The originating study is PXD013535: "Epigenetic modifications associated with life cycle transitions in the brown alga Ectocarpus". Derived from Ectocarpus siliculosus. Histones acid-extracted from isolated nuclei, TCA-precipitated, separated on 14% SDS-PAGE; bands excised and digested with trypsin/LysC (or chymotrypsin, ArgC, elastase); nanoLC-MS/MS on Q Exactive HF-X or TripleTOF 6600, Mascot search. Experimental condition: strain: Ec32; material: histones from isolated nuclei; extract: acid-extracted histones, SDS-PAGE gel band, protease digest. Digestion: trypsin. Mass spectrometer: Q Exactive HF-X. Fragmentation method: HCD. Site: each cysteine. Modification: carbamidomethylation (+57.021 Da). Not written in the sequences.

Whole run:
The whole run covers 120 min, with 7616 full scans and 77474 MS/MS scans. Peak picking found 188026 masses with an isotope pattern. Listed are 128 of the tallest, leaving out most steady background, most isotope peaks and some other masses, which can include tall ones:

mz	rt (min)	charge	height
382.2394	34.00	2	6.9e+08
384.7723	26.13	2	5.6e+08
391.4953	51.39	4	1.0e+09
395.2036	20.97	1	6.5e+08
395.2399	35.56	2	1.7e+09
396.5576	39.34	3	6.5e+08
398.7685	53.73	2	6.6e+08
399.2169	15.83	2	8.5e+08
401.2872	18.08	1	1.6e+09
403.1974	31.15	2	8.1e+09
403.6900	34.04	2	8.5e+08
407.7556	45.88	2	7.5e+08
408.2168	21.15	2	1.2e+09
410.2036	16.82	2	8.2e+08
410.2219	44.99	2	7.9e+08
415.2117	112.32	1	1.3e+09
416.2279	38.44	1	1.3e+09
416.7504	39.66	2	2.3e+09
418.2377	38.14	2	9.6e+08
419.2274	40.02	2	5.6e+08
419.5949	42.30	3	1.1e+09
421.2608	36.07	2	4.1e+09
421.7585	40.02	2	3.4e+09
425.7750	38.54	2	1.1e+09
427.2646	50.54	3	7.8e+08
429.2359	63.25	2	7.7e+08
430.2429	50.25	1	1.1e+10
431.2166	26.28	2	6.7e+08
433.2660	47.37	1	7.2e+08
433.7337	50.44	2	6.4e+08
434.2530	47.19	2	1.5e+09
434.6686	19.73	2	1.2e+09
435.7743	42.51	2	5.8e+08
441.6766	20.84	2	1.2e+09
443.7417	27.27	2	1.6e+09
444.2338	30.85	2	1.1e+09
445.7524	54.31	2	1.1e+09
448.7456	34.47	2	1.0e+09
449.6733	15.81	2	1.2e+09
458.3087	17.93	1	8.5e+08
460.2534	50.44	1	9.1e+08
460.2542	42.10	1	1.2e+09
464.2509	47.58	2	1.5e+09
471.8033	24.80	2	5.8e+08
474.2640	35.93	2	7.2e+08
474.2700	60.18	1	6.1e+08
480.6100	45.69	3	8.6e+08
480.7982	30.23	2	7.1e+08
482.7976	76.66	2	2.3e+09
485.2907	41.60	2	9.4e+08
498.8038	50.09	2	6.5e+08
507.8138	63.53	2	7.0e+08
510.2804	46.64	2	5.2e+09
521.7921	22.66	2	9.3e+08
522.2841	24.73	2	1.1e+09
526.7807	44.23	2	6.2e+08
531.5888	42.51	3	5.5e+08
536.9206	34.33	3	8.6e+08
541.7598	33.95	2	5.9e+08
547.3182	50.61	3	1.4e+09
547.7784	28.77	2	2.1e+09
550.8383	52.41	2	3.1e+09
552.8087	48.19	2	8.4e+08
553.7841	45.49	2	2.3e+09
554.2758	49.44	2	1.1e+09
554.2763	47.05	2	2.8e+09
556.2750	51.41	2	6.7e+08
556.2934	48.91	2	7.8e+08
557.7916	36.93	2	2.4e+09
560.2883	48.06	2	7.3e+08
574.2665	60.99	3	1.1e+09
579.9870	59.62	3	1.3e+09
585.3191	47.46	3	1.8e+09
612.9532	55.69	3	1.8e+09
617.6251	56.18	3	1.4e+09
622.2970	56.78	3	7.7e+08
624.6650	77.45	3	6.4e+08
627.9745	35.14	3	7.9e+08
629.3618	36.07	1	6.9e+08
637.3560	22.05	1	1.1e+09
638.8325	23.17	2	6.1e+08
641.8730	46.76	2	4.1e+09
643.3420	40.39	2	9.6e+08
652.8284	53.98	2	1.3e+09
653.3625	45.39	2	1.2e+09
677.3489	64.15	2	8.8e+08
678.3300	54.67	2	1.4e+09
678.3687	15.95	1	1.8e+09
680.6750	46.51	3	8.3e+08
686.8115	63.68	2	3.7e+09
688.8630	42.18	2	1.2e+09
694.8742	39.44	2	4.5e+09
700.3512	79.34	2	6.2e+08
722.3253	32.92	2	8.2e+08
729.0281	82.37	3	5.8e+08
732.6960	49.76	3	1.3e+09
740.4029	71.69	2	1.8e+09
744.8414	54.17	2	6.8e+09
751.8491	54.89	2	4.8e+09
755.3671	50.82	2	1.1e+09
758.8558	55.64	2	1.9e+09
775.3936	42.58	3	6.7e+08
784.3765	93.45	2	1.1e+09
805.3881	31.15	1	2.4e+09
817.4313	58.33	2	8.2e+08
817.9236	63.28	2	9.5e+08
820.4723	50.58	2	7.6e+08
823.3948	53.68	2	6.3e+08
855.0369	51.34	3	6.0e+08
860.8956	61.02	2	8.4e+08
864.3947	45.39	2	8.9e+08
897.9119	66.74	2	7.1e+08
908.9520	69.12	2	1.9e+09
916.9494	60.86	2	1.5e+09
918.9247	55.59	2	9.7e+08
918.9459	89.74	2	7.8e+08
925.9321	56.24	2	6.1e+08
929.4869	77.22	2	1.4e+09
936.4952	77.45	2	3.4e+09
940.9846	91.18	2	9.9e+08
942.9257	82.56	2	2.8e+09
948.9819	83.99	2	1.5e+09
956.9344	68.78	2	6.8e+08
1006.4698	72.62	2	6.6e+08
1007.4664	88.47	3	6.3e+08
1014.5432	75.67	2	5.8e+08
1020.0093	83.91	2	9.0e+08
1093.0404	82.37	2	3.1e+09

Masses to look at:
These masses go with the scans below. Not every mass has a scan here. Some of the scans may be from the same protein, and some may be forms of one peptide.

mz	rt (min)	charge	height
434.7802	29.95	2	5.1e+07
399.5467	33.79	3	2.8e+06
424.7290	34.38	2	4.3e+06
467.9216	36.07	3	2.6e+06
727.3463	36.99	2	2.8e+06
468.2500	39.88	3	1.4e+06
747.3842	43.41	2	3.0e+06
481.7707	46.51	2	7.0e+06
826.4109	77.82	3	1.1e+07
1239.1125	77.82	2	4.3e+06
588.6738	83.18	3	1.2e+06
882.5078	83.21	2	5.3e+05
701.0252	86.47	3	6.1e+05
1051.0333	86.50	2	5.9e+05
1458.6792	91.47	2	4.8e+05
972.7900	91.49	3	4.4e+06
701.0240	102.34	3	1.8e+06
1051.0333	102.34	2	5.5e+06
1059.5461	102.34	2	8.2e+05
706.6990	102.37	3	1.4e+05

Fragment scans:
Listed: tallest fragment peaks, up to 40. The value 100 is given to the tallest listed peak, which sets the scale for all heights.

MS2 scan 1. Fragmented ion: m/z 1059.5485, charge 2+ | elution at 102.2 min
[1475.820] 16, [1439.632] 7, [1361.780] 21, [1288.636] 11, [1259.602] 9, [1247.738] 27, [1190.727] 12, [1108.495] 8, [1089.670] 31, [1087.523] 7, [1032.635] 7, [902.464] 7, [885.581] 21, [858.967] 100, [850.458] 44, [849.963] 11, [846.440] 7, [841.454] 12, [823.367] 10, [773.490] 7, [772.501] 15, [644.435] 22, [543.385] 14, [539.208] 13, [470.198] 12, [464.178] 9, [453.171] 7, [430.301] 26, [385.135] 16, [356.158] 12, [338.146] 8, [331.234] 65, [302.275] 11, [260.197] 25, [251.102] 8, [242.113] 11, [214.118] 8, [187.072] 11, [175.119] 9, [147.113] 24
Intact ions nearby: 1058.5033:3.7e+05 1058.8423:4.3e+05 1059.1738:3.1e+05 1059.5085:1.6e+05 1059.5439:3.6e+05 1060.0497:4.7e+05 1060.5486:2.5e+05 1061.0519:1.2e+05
Labelled peaks:
y1	147.113
y2	260.197
y3	331.234
y4	430.301
y5	543.385
y6	644.435
y7	772.501
y8	885.581
y9	1032.635
y10	1089.670
y11	1190.727
y12	1247.738
y13	1361.780
y14	1475.820
y17++	858.967
y17-H2O++	849.963
y17-NH3++	850.458
b4-NH3	385.135
b6-NH3	539.208
int(AD)	187.072
int(SPG)	242.113
int(PGSN)	356.158
int(PGSNN)	470.198
Top candidate: QADSPGSNNGTGFLQTLVALK (confidence 99%)
From: Phosphoribulokinase (PRK, D8LBI0)

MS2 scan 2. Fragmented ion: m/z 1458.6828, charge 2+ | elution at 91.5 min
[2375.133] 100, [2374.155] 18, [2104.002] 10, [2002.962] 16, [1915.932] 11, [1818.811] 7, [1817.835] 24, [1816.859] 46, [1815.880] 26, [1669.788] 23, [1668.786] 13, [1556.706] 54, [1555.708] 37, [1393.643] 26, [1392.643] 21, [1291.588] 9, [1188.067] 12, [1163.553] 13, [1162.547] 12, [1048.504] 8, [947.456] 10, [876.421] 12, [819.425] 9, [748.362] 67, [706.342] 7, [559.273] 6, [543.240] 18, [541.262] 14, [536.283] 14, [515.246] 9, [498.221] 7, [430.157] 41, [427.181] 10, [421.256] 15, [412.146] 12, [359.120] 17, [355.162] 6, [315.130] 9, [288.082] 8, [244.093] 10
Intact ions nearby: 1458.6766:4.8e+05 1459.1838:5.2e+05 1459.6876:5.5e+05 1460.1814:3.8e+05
Labelled peaks:
y3	421.256
y4	536.283
y6	748.362
y7	876.421
y8	947.456
y9	1048.504
y10	1162.547
y11	1291.588
y12	1392.643
y13	1555.708
y14	1668.786
b3	288.082
b4	359.120
b5	430.157
b6	543.240
b5-H2O	412.146
a6	515.246
int(EN)	244.093
int(DGAA)	315.130
int(PSSTSV)	559.273
y10 iso1	1163.553
y12 iso1	1393.643
y13 iso1	1556.706
y14 iso1	1669.788
Top candidate: DDGAALPSSTSVFIYTENTAQPDDFVR (confidence 99%)
From: VWFD domain-containing protein (Esi_0539_0003, D7G3X5)

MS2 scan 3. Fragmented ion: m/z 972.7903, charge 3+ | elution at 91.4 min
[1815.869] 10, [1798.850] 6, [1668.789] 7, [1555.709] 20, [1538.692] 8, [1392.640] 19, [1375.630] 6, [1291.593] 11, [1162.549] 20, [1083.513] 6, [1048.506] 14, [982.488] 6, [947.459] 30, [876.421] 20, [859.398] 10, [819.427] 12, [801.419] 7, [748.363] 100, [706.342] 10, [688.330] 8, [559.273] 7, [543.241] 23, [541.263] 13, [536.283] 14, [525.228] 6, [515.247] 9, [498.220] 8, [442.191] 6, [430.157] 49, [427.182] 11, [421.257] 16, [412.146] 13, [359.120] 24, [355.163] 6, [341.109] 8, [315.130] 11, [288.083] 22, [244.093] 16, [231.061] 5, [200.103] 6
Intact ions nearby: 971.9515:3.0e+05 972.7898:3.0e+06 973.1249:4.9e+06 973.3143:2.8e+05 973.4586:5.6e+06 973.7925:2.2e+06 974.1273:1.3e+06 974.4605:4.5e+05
The same neutral mass as scan 2, in a different charge state and at about the same time. Shared peaks include that scan's y7, y8, y9, y10, y11, y12, y13 and y14.
Labelled peaks:
y3	421.257
y4	536.283
y6	748.363
y7	876.421
y8	947.459
y9	1048.506
y10	1162.549
y11	1291.593
y12	1392.640
y13	1555.709
y14	1668.789
y15	1815.869
b2	231.061
b3	288.083
b4	359.120
b5	430.157
b6	543.241
y7-NH3	859.398
b4-H2O	341.109
b5-H2O	412.146
b6-H2O	525.228
a6	515.247
int(AQ)	200.103
int(EN)	244.093
int(DGAA)	315.130
int(PSSTSV)	559.273
Top candidate: DDGAALPSSTSVFIYTENTAQPDDFVR (confidence 99%)
From: VWFD domain-containing protein (Esi_0539_0003, D7G3X5)

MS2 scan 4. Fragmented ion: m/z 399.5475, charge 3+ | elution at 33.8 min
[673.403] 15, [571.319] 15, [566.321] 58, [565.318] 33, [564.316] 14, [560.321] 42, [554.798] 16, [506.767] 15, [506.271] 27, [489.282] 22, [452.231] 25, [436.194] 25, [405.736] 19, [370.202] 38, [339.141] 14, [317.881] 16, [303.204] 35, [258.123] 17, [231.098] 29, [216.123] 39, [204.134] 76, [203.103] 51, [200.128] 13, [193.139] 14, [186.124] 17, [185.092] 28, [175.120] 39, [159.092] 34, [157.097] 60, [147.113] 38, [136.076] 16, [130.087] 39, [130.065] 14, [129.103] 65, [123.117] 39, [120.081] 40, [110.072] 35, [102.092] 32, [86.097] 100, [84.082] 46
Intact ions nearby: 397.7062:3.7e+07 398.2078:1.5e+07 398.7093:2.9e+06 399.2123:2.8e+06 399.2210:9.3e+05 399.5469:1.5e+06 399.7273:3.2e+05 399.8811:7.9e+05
Labelled peaks: none
Top candidate: no reliable match

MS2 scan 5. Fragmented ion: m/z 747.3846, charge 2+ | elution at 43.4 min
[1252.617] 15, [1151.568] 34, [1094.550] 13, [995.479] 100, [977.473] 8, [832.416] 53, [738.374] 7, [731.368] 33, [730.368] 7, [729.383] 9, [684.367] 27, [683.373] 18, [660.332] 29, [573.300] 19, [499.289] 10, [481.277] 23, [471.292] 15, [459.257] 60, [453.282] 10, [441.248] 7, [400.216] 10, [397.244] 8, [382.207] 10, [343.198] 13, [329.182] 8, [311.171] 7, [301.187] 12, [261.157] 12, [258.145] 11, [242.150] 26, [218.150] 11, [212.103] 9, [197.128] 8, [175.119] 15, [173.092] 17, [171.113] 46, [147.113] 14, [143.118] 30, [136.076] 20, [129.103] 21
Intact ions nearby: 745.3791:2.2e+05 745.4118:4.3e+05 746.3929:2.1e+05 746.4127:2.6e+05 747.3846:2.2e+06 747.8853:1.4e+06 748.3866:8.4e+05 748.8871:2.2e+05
Labelled peaks:
y1	147.113
y3	261.157
y5	459.257
y6	573.300
y7	660.332
y8	731.368
y9	832.416
y10	995.479
y11	1094.550
y12	1151.568
y13	1252.617
b2	171.113
b3	242.150
b4	343.198
b5	400.216
b6	499.289
y1-H2O	129.103
y5-H2O	441.248
y10-H2O	977.473
b5-H2O	382.207
b6-H2O	481.277
a2	143.118
a6	471.292
precursor-H2O++	738.374
int(AT)	173.092
int(NP)	212.103
int(TGV)	258.145
int(ATGV)	329.182
Imm-Y	136.076
Top candidate: GLATGVYTASNPTGGK (confidence 99%)
From: NADP-dependent oxidoreductase domain-containing protein (Esi_0159_0029, D7FLD6)

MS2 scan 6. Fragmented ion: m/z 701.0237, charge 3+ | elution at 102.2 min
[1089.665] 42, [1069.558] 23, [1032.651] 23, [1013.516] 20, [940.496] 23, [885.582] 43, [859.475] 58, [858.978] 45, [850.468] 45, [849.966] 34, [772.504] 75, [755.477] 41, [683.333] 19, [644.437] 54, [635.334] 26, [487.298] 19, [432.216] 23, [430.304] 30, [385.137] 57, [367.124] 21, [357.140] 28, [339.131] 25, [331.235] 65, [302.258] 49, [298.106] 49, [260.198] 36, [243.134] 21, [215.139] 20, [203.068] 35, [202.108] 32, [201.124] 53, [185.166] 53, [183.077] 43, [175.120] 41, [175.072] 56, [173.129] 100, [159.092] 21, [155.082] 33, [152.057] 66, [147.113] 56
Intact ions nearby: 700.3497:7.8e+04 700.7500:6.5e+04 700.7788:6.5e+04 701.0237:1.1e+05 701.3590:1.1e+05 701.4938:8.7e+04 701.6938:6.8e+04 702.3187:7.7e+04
Against scan 1, the neutral mass is about 17.03 Da lighter. Shared peaks include scan 1's y2, y3, y4, y6, y8, y9, y10 and y17++.
Labelled peaks:
y1	147.113
y2	260.198
y3	331.235
y4	430.304
y6	644.437
y8	885.582
y9	1032.651
y10	1089.665
y17++	858.978
b2	183.077
b3	298.106
b4	385.137
y7-NH3	755.477
y17-H2O++	849.966
b4-H2O	367.124
a2	155.082
a4	357.140
int(DS-CO)	175.072
int(DS)	203.068
int(TL)	215.139
y17-H2O++ iso1	850.468
y17++ iso1	859.475
Top candidate: (-17.03)-QADSPGSNNGTGFLQTLVALK (confidence 99%)
From: Phosphoribulokinase (PRK, D8LBI0)

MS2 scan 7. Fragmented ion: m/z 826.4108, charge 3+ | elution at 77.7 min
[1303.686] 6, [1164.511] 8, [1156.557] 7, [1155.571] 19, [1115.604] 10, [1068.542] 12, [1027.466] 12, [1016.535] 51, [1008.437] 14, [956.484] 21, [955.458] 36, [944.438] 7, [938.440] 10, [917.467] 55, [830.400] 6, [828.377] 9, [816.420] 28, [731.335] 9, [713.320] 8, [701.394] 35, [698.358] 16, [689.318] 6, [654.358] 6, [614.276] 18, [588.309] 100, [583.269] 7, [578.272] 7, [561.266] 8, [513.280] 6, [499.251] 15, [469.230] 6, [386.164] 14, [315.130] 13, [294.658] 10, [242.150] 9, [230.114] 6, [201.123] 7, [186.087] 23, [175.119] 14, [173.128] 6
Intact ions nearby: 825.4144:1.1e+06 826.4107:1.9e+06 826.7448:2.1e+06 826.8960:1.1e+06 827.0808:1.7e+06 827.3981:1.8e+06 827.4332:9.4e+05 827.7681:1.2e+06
Labelled peaks:
y6	588.309
y6++	294.658
y7	701.394
y8	816.420
y9	917.467
y10	1016.535
y11	1115.604
y13	1303.686
b2	186.087
b3	315.130
b4	386.164
b5	499.251
b6	614.276
b11	1027.466
int(TV-CO)	173.128
int(TV)	201.123
int(TGA)	230.114
int(PSTGAF)	561.266
Top candidate: GQEALDPSTGAFSTVVTDIPAGSSR(+14.02) (confidence 50%) / anything else (confidence 50%)
From: VWFD domain-containing protein (Esi_0539_0003, D7G3X5), if the peptide is right

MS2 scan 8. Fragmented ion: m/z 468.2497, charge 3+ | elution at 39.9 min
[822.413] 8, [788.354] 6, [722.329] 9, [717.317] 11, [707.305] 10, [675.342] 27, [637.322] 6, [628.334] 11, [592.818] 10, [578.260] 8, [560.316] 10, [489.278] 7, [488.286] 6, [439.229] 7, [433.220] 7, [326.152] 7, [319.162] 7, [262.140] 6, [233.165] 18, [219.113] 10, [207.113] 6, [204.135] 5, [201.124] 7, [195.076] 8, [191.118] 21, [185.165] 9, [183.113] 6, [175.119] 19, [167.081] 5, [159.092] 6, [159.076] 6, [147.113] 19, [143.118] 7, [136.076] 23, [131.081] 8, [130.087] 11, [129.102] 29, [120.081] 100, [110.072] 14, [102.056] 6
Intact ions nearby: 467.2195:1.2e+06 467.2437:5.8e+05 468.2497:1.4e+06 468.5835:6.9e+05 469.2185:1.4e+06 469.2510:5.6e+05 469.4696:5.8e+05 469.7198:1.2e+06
Labelled peaks:
y1	147.113
y11++	592.818
y12++	628.334
b2	219.113
y1-H2O	129.102
y1-NH3	130.087
y2-NH3	201.124
a2	191.118
Imm-E	102.056
Imm-F	120.081
Top candidate: FAEEN(+0.98)GRPLIGAK (confidence 50%) / anything else (confidence 50%)
From: NADP-dependent oxidoreductase domain-containing protein (Esi_0159_0029, D7FLD6), if the peptide is right

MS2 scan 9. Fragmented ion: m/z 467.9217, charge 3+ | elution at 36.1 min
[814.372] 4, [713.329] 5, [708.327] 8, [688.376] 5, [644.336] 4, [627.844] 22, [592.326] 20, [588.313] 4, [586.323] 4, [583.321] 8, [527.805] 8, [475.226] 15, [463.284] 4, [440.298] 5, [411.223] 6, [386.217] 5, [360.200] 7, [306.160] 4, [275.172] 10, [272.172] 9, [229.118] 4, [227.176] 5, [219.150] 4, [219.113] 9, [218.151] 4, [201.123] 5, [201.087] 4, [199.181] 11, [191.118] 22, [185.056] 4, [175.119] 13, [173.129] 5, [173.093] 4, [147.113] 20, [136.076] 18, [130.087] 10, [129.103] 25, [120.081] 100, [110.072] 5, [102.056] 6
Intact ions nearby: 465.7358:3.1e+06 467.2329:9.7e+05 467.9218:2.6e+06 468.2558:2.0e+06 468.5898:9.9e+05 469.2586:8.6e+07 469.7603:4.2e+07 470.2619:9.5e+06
Labelled peaks:
y1	147.113
y2	218.151
y3	275.172
y9++	463.284
y10++	527.805
y11++	592.326
y12++	627.844
b2	219.113
y1-H2O	129.103
y1-NH3	130.087
y2-NH3	201.123
y11-H2O++	583.321
a2	191.118
int(AE-CO)	173.093
int(LI-CO)	199.181
int(AE)	201.087
int(LI)	227.176
Imm-E	102.056
Imm-F	120.081
Top candidate: FAEENGRPLIGAK (confidence 99%)
From: NADP-dependent oxidoreductase domain-containing protein (Esi_0159_0029, D7FLD6)

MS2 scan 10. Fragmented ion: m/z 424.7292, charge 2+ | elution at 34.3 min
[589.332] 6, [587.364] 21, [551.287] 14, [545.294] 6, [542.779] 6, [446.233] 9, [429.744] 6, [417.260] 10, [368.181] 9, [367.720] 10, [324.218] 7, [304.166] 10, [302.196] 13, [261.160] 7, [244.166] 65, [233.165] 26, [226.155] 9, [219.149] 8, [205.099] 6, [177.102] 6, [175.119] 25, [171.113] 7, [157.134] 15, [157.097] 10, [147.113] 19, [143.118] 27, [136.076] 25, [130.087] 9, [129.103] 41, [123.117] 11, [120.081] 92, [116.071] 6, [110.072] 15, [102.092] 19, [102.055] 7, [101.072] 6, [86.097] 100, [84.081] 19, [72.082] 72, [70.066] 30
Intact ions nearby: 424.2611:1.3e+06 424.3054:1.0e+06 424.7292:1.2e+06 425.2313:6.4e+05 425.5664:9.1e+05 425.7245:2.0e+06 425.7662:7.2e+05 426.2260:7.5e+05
Labelled peaks:
y1	147.113
y2	244.166
y5	545.294
b2	157.097
b3	304.166
y1-NH3	130.087
y2-H2O	226.155
a2	129.103
int(GF-CO)	177.102
int(GF)	205.099
Imm-P	70.066
Imm-V	72.082
Imm-K-NH3	84.081
Imm-F	120.081
Top candidate: VGFVSDPK (confidence 98%)
From: NADP-dependent oxidoreductase domain-containing protein (Esi_0159_0029, D7FLD6)

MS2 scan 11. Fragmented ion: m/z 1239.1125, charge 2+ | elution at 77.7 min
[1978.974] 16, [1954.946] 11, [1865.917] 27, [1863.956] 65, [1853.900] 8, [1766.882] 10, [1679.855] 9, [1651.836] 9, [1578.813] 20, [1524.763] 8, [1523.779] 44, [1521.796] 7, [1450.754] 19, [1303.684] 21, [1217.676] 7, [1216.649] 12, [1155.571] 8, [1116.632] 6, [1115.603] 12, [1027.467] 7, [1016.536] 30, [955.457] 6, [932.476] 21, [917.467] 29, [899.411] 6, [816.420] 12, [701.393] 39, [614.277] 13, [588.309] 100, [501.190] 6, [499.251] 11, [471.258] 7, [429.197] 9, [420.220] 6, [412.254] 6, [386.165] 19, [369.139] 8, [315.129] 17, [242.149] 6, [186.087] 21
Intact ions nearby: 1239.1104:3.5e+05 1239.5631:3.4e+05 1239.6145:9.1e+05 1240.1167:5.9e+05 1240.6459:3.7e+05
Labelled peaks:
y4	420.220
y6	588.309
y7	701.393
y8	816.420
y9	917.467
y10	1016.536
y11	1115.603
y12	1216.649
y13	1303.684
y14	1450.754
y15	1521.796
y16	1578.813
y17	1679.855
y18	1766.882
y19	1863.956
y19++	932.476
y20	1978.974
b2	186.087
b3	315.129
b4	386.165
b5	499.251
b6	614.277
b9	899.411
b11	1027.467
b4-NH3	369.139
a5	471.258
int(EALD)	429.197
Top candidate: GQEALDPSTGAFSTVVTDIPAGSSR(+14.02) (confidence 85%) / anything else (confidence 15%)
From: VWFD domain-containing protein (Esi_0539_0003, D7G3X5)

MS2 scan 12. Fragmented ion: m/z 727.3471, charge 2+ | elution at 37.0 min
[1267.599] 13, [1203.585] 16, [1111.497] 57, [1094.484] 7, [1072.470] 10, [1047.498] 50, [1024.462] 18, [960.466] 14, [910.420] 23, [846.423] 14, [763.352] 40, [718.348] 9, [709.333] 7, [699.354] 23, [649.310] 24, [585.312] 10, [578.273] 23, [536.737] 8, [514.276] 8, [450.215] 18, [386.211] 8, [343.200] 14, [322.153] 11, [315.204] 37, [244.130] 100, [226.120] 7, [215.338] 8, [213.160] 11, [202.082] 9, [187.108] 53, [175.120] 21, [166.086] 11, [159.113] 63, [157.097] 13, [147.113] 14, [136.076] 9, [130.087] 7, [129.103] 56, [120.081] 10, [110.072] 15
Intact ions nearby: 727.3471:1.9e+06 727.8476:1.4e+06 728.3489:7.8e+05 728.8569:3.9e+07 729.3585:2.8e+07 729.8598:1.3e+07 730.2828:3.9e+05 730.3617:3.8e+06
Labelled peaks:
y1	175.120
y2	322.153
y3	450.215
y4	578.273
y5	649.310
y6	763.352
y7	910.420
y8	1024.462
y9	1111.497
y11	1267.599
b2	187.108
b3	244.130
b4	343.200
y4-CH4SO	514.276
y5-CH4SO	585.312
y6-CH4SO	699.354
y7-CH4SO	846.423
y8-CH4SO	960.466
y9-CH4SO	1047.498
y11-CH4SO	1203.585
b3-H2O	226.120
a2	159.113
a4	315.204
precursor-H2O++	718.348
int(VG-CO)	129.103
int(VG)	157.097
int(SN)	202.082
Imm-F	120.081
Top candidate: SVGVSNFNAQQM(+15.99)R (confidence 99%)
From: NADP-dependent oxidoreductase domain-containing protein (Esi_0159_0029, D7FLD6)

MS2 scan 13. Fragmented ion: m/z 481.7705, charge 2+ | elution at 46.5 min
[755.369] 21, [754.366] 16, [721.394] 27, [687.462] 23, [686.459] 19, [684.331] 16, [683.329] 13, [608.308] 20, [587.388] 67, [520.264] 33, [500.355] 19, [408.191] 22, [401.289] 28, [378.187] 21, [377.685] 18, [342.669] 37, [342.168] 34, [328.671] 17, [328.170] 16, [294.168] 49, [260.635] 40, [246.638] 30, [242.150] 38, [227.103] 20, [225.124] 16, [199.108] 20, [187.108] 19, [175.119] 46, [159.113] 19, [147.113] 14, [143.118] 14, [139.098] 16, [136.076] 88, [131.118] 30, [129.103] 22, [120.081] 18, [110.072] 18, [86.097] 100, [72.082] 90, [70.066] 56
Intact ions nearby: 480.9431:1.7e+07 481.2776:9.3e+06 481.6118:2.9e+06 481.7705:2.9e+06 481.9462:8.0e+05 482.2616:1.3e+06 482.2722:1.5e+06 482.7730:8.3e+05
Labelled peaks:
y1	147.113
y3	408.191
y5	608.308
y6	721.394
b3	242.150
y1-H2O	129.103
a2	143.118
Imm-V	72.082
Imm-L/I	86.097
Top candidate: VAALTVNM(+15.99)K (confidence 55%) / anything else (confidence 45%)
From: Uncharacterized protein (Esi_0292_0023, D8LKB5), if the peptide is right
Probable second peptide in the scan: RHPEYAVSVLLR (3+, m/z 480.61): y1 175.119, b2 294.168, y3 401.289, y4 500.355, b4 520.264, y5 587.388, b5 683.329, y6 686.459, b6 754.366

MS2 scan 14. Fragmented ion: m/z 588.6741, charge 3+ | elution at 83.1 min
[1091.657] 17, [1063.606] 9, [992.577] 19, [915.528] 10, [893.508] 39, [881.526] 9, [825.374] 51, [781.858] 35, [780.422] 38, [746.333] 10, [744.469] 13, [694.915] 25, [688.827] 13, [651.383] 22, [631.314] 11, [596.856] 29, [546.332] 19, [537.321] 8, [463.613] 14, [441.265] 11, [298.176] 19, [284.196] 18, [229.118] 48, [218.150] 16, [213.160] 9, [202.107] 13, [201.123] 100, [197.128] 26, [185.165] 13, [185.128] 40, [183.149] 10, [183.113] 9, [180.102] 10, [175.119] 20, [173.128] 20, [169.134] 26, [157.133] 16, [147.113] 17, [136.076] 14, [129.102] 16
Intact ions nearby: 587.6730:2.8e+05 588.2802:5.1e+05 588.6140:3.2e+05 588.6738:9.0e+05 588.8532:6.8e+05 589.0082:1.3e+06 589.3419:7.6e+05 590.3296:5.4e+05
Labelled peaks:
y1	147.113
y2	218.150
y9	881.526
y9++	441.265
y11	1091.657
y11++	546.332
y12++	596.856
y14++	694.915
y14+++	463.613
b2	229.118
y1-H2O	129.102
y11-H2O++	537.321
a2	201.123
int(PVT)	298.176
Top candidate: DLFPVTPIHTALAAVAK (confidence 99%)
From: NADP-dependent oxidoreductase domain-containing protein (Esi_0159_0029, D7FLD6)

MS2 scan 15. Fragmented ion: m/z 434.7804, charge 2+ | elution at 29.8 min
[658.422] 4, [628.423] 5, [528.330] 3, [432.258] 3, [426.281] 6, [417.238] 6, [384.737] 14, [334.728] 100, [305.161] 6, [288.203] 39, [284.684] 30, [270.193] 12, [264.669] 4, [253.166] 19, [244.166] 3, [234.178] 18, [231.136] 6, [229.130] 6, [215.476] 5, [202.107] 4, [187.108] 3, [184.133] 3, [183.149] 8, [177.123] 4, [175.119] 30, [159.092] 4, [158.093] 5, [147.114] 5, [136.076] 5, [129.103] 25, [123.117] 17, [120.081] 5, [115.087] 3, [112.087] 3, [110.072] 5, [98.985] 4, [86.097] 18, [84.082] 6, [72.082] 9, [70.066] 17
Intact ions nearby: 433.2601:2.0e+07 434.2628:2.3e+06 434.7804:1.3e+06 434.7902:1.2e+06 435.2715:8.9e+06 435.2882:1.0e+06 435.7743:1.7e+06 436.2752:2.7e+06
Labelled peaks: none
Top candidate: unassigned

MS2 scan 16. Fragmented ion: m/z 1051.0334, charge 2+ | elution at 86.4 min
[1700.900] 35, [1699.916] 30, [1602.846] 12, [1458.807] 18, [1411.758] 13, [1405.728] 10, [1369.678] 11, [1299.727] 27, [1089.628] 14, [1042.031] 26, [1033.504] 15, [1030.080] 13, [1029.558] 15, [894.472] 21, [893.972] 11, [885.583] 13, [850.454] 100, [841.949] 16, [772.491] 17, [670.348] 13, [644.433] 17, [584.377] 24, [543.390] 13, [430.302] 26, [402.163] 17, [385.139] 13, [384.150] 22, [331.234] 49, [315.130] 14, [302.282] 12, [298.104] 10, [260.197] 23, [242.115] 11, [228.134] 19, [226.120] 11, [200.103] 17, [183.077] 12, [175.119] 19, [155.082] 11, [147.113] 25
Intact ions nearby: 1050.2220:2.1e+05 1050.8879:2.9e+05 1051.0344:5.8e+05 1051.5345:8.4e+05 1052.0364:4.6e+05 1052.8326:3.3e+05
The same neutral mass as scan 6, at another charge, but 16 min earlier. Shared peaks include scan 6's b3, b4, y1, y2, y3, y4, y6 and y8.
Labelled peaks:
y1	147.113
y2	260.197
y3	331.234
y4	430.302
y5	543.390
y6	644.433
y7	772.491
y8	885.583
b2	183.077
b3	298.104
b4	385.139
y14-NH3	1458.807
y16-NH3	1602.846
y17-NH3	1699.916
y17-NH3++	850.454
y18-NH3++	893.972
a2	155.082
precursor-H2O++	1042.031
int(SPG)	242.115
y18-NH3++ iso1	894.472
Top candidate: (-17.03)-QADSPGSNNGTGFLQTLVALK (confidence 99%)
From: Phosphoribulokinase (PRK, D8LBI0)

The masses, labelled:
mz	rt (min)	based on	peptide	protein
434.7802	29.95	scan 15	not assigned	-
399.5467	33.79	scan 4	not assigned	-
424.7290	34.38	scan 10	VGFVSDPK	NADP-dependent oxidoreductase domain-containing protein (D7FLD6)
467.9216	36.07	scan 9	FAEENGRPLIGAK	NADP-dependent oxidoreductase domain-containing protein (D7FLD6)
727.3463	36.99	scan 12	SVGVSNFNAQQM(+15.99)R	NADP-dependent oxidoreductase domain-containing protein (D7FLD6)
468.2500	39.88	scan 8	FAEEN(+0.98)GRPLIGAK (only a guess)	NADP-dependent oxidoreductase domain-containing protein (D7FLD6), if the peptide is right
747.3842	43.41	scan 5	GLATGVYTASNPTGGK	NADP-dependent oxidoreductase domain-containing protein (D7FLD6)
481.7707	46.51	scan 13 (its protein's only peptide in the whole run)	VAALTVNM(+15.99)K (uncertain)	Uncharacterized protein (D8LKB5), if the peptide is right (rests on one peptide)
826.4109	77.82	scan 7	GQEALDPSTGAFSTVVTDIPAGSSR(+14.02) (uncertain)	VWFD domain-containing protein (D7G3X5), if the peptide is right
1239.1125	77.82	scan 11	GQEALDPSTGAFSTVVTDIPAGSSR(+14.02)	VWFD domain-containing protein (D7G3X5)
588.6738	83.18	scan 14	DLFPVTPIHTALAAVAK	NADP-dependent oxidoreductase domain-containing protein (D7FLD6)
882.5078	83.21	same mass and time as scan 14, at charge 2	DLFPVTPIHTALAAVAK	NADP-dependent oxidoreductase domain-containing protein (D7FLD6)
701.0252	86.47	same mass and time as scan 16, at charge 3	(-17.03)-QADSPGSNNGTGFLQTLVALK	PRK
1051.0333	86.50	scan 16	(-17.03)-QADSPGSNNGTGFLQTLVALK	PRK
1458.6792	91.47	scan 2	DDGAALPSSTSVFIYTENTAQPDDFVR	VWFD domain-containing protein (D7G3X5)
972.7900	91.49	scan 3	DDGAALPSSTSVFIYTENTAQPDDFVR	VWFD domain-containing protein (D7G3X5)
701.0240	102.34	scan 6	(-17.03)-QADSPGSNNGTGFLQTLVALK	PRK
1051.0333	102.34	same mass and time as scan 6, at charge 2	(-17.03)-QADSPGSNNGTGFLQTLVALK	PRK
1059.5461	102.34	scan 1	QADSPGSNNGTGFLQTLVALK	PRK
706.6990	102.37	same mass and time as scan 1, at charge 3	QADSPGSNNGTGFLQTLVALK	PRK

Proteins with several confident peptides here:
- Scans 2, 3 and 11: 2 peptides of VWFD domain-containing protein (Esi_0539_0003, D7G3X5). These scans cover residues 354-405 of its 566 residues. Scan 7 may belong here too.
- Scans 5, 9, 10, 12 and 14: 5 peptides of NADP-dependent oxidoreductase domain-containing protein (Esi_0159_0029, D7FLD6). These scans cover residues 83-90, 142-154, 225-237, 289-304 and 314-330 of its 461 residues. Scan 8 may belong here too.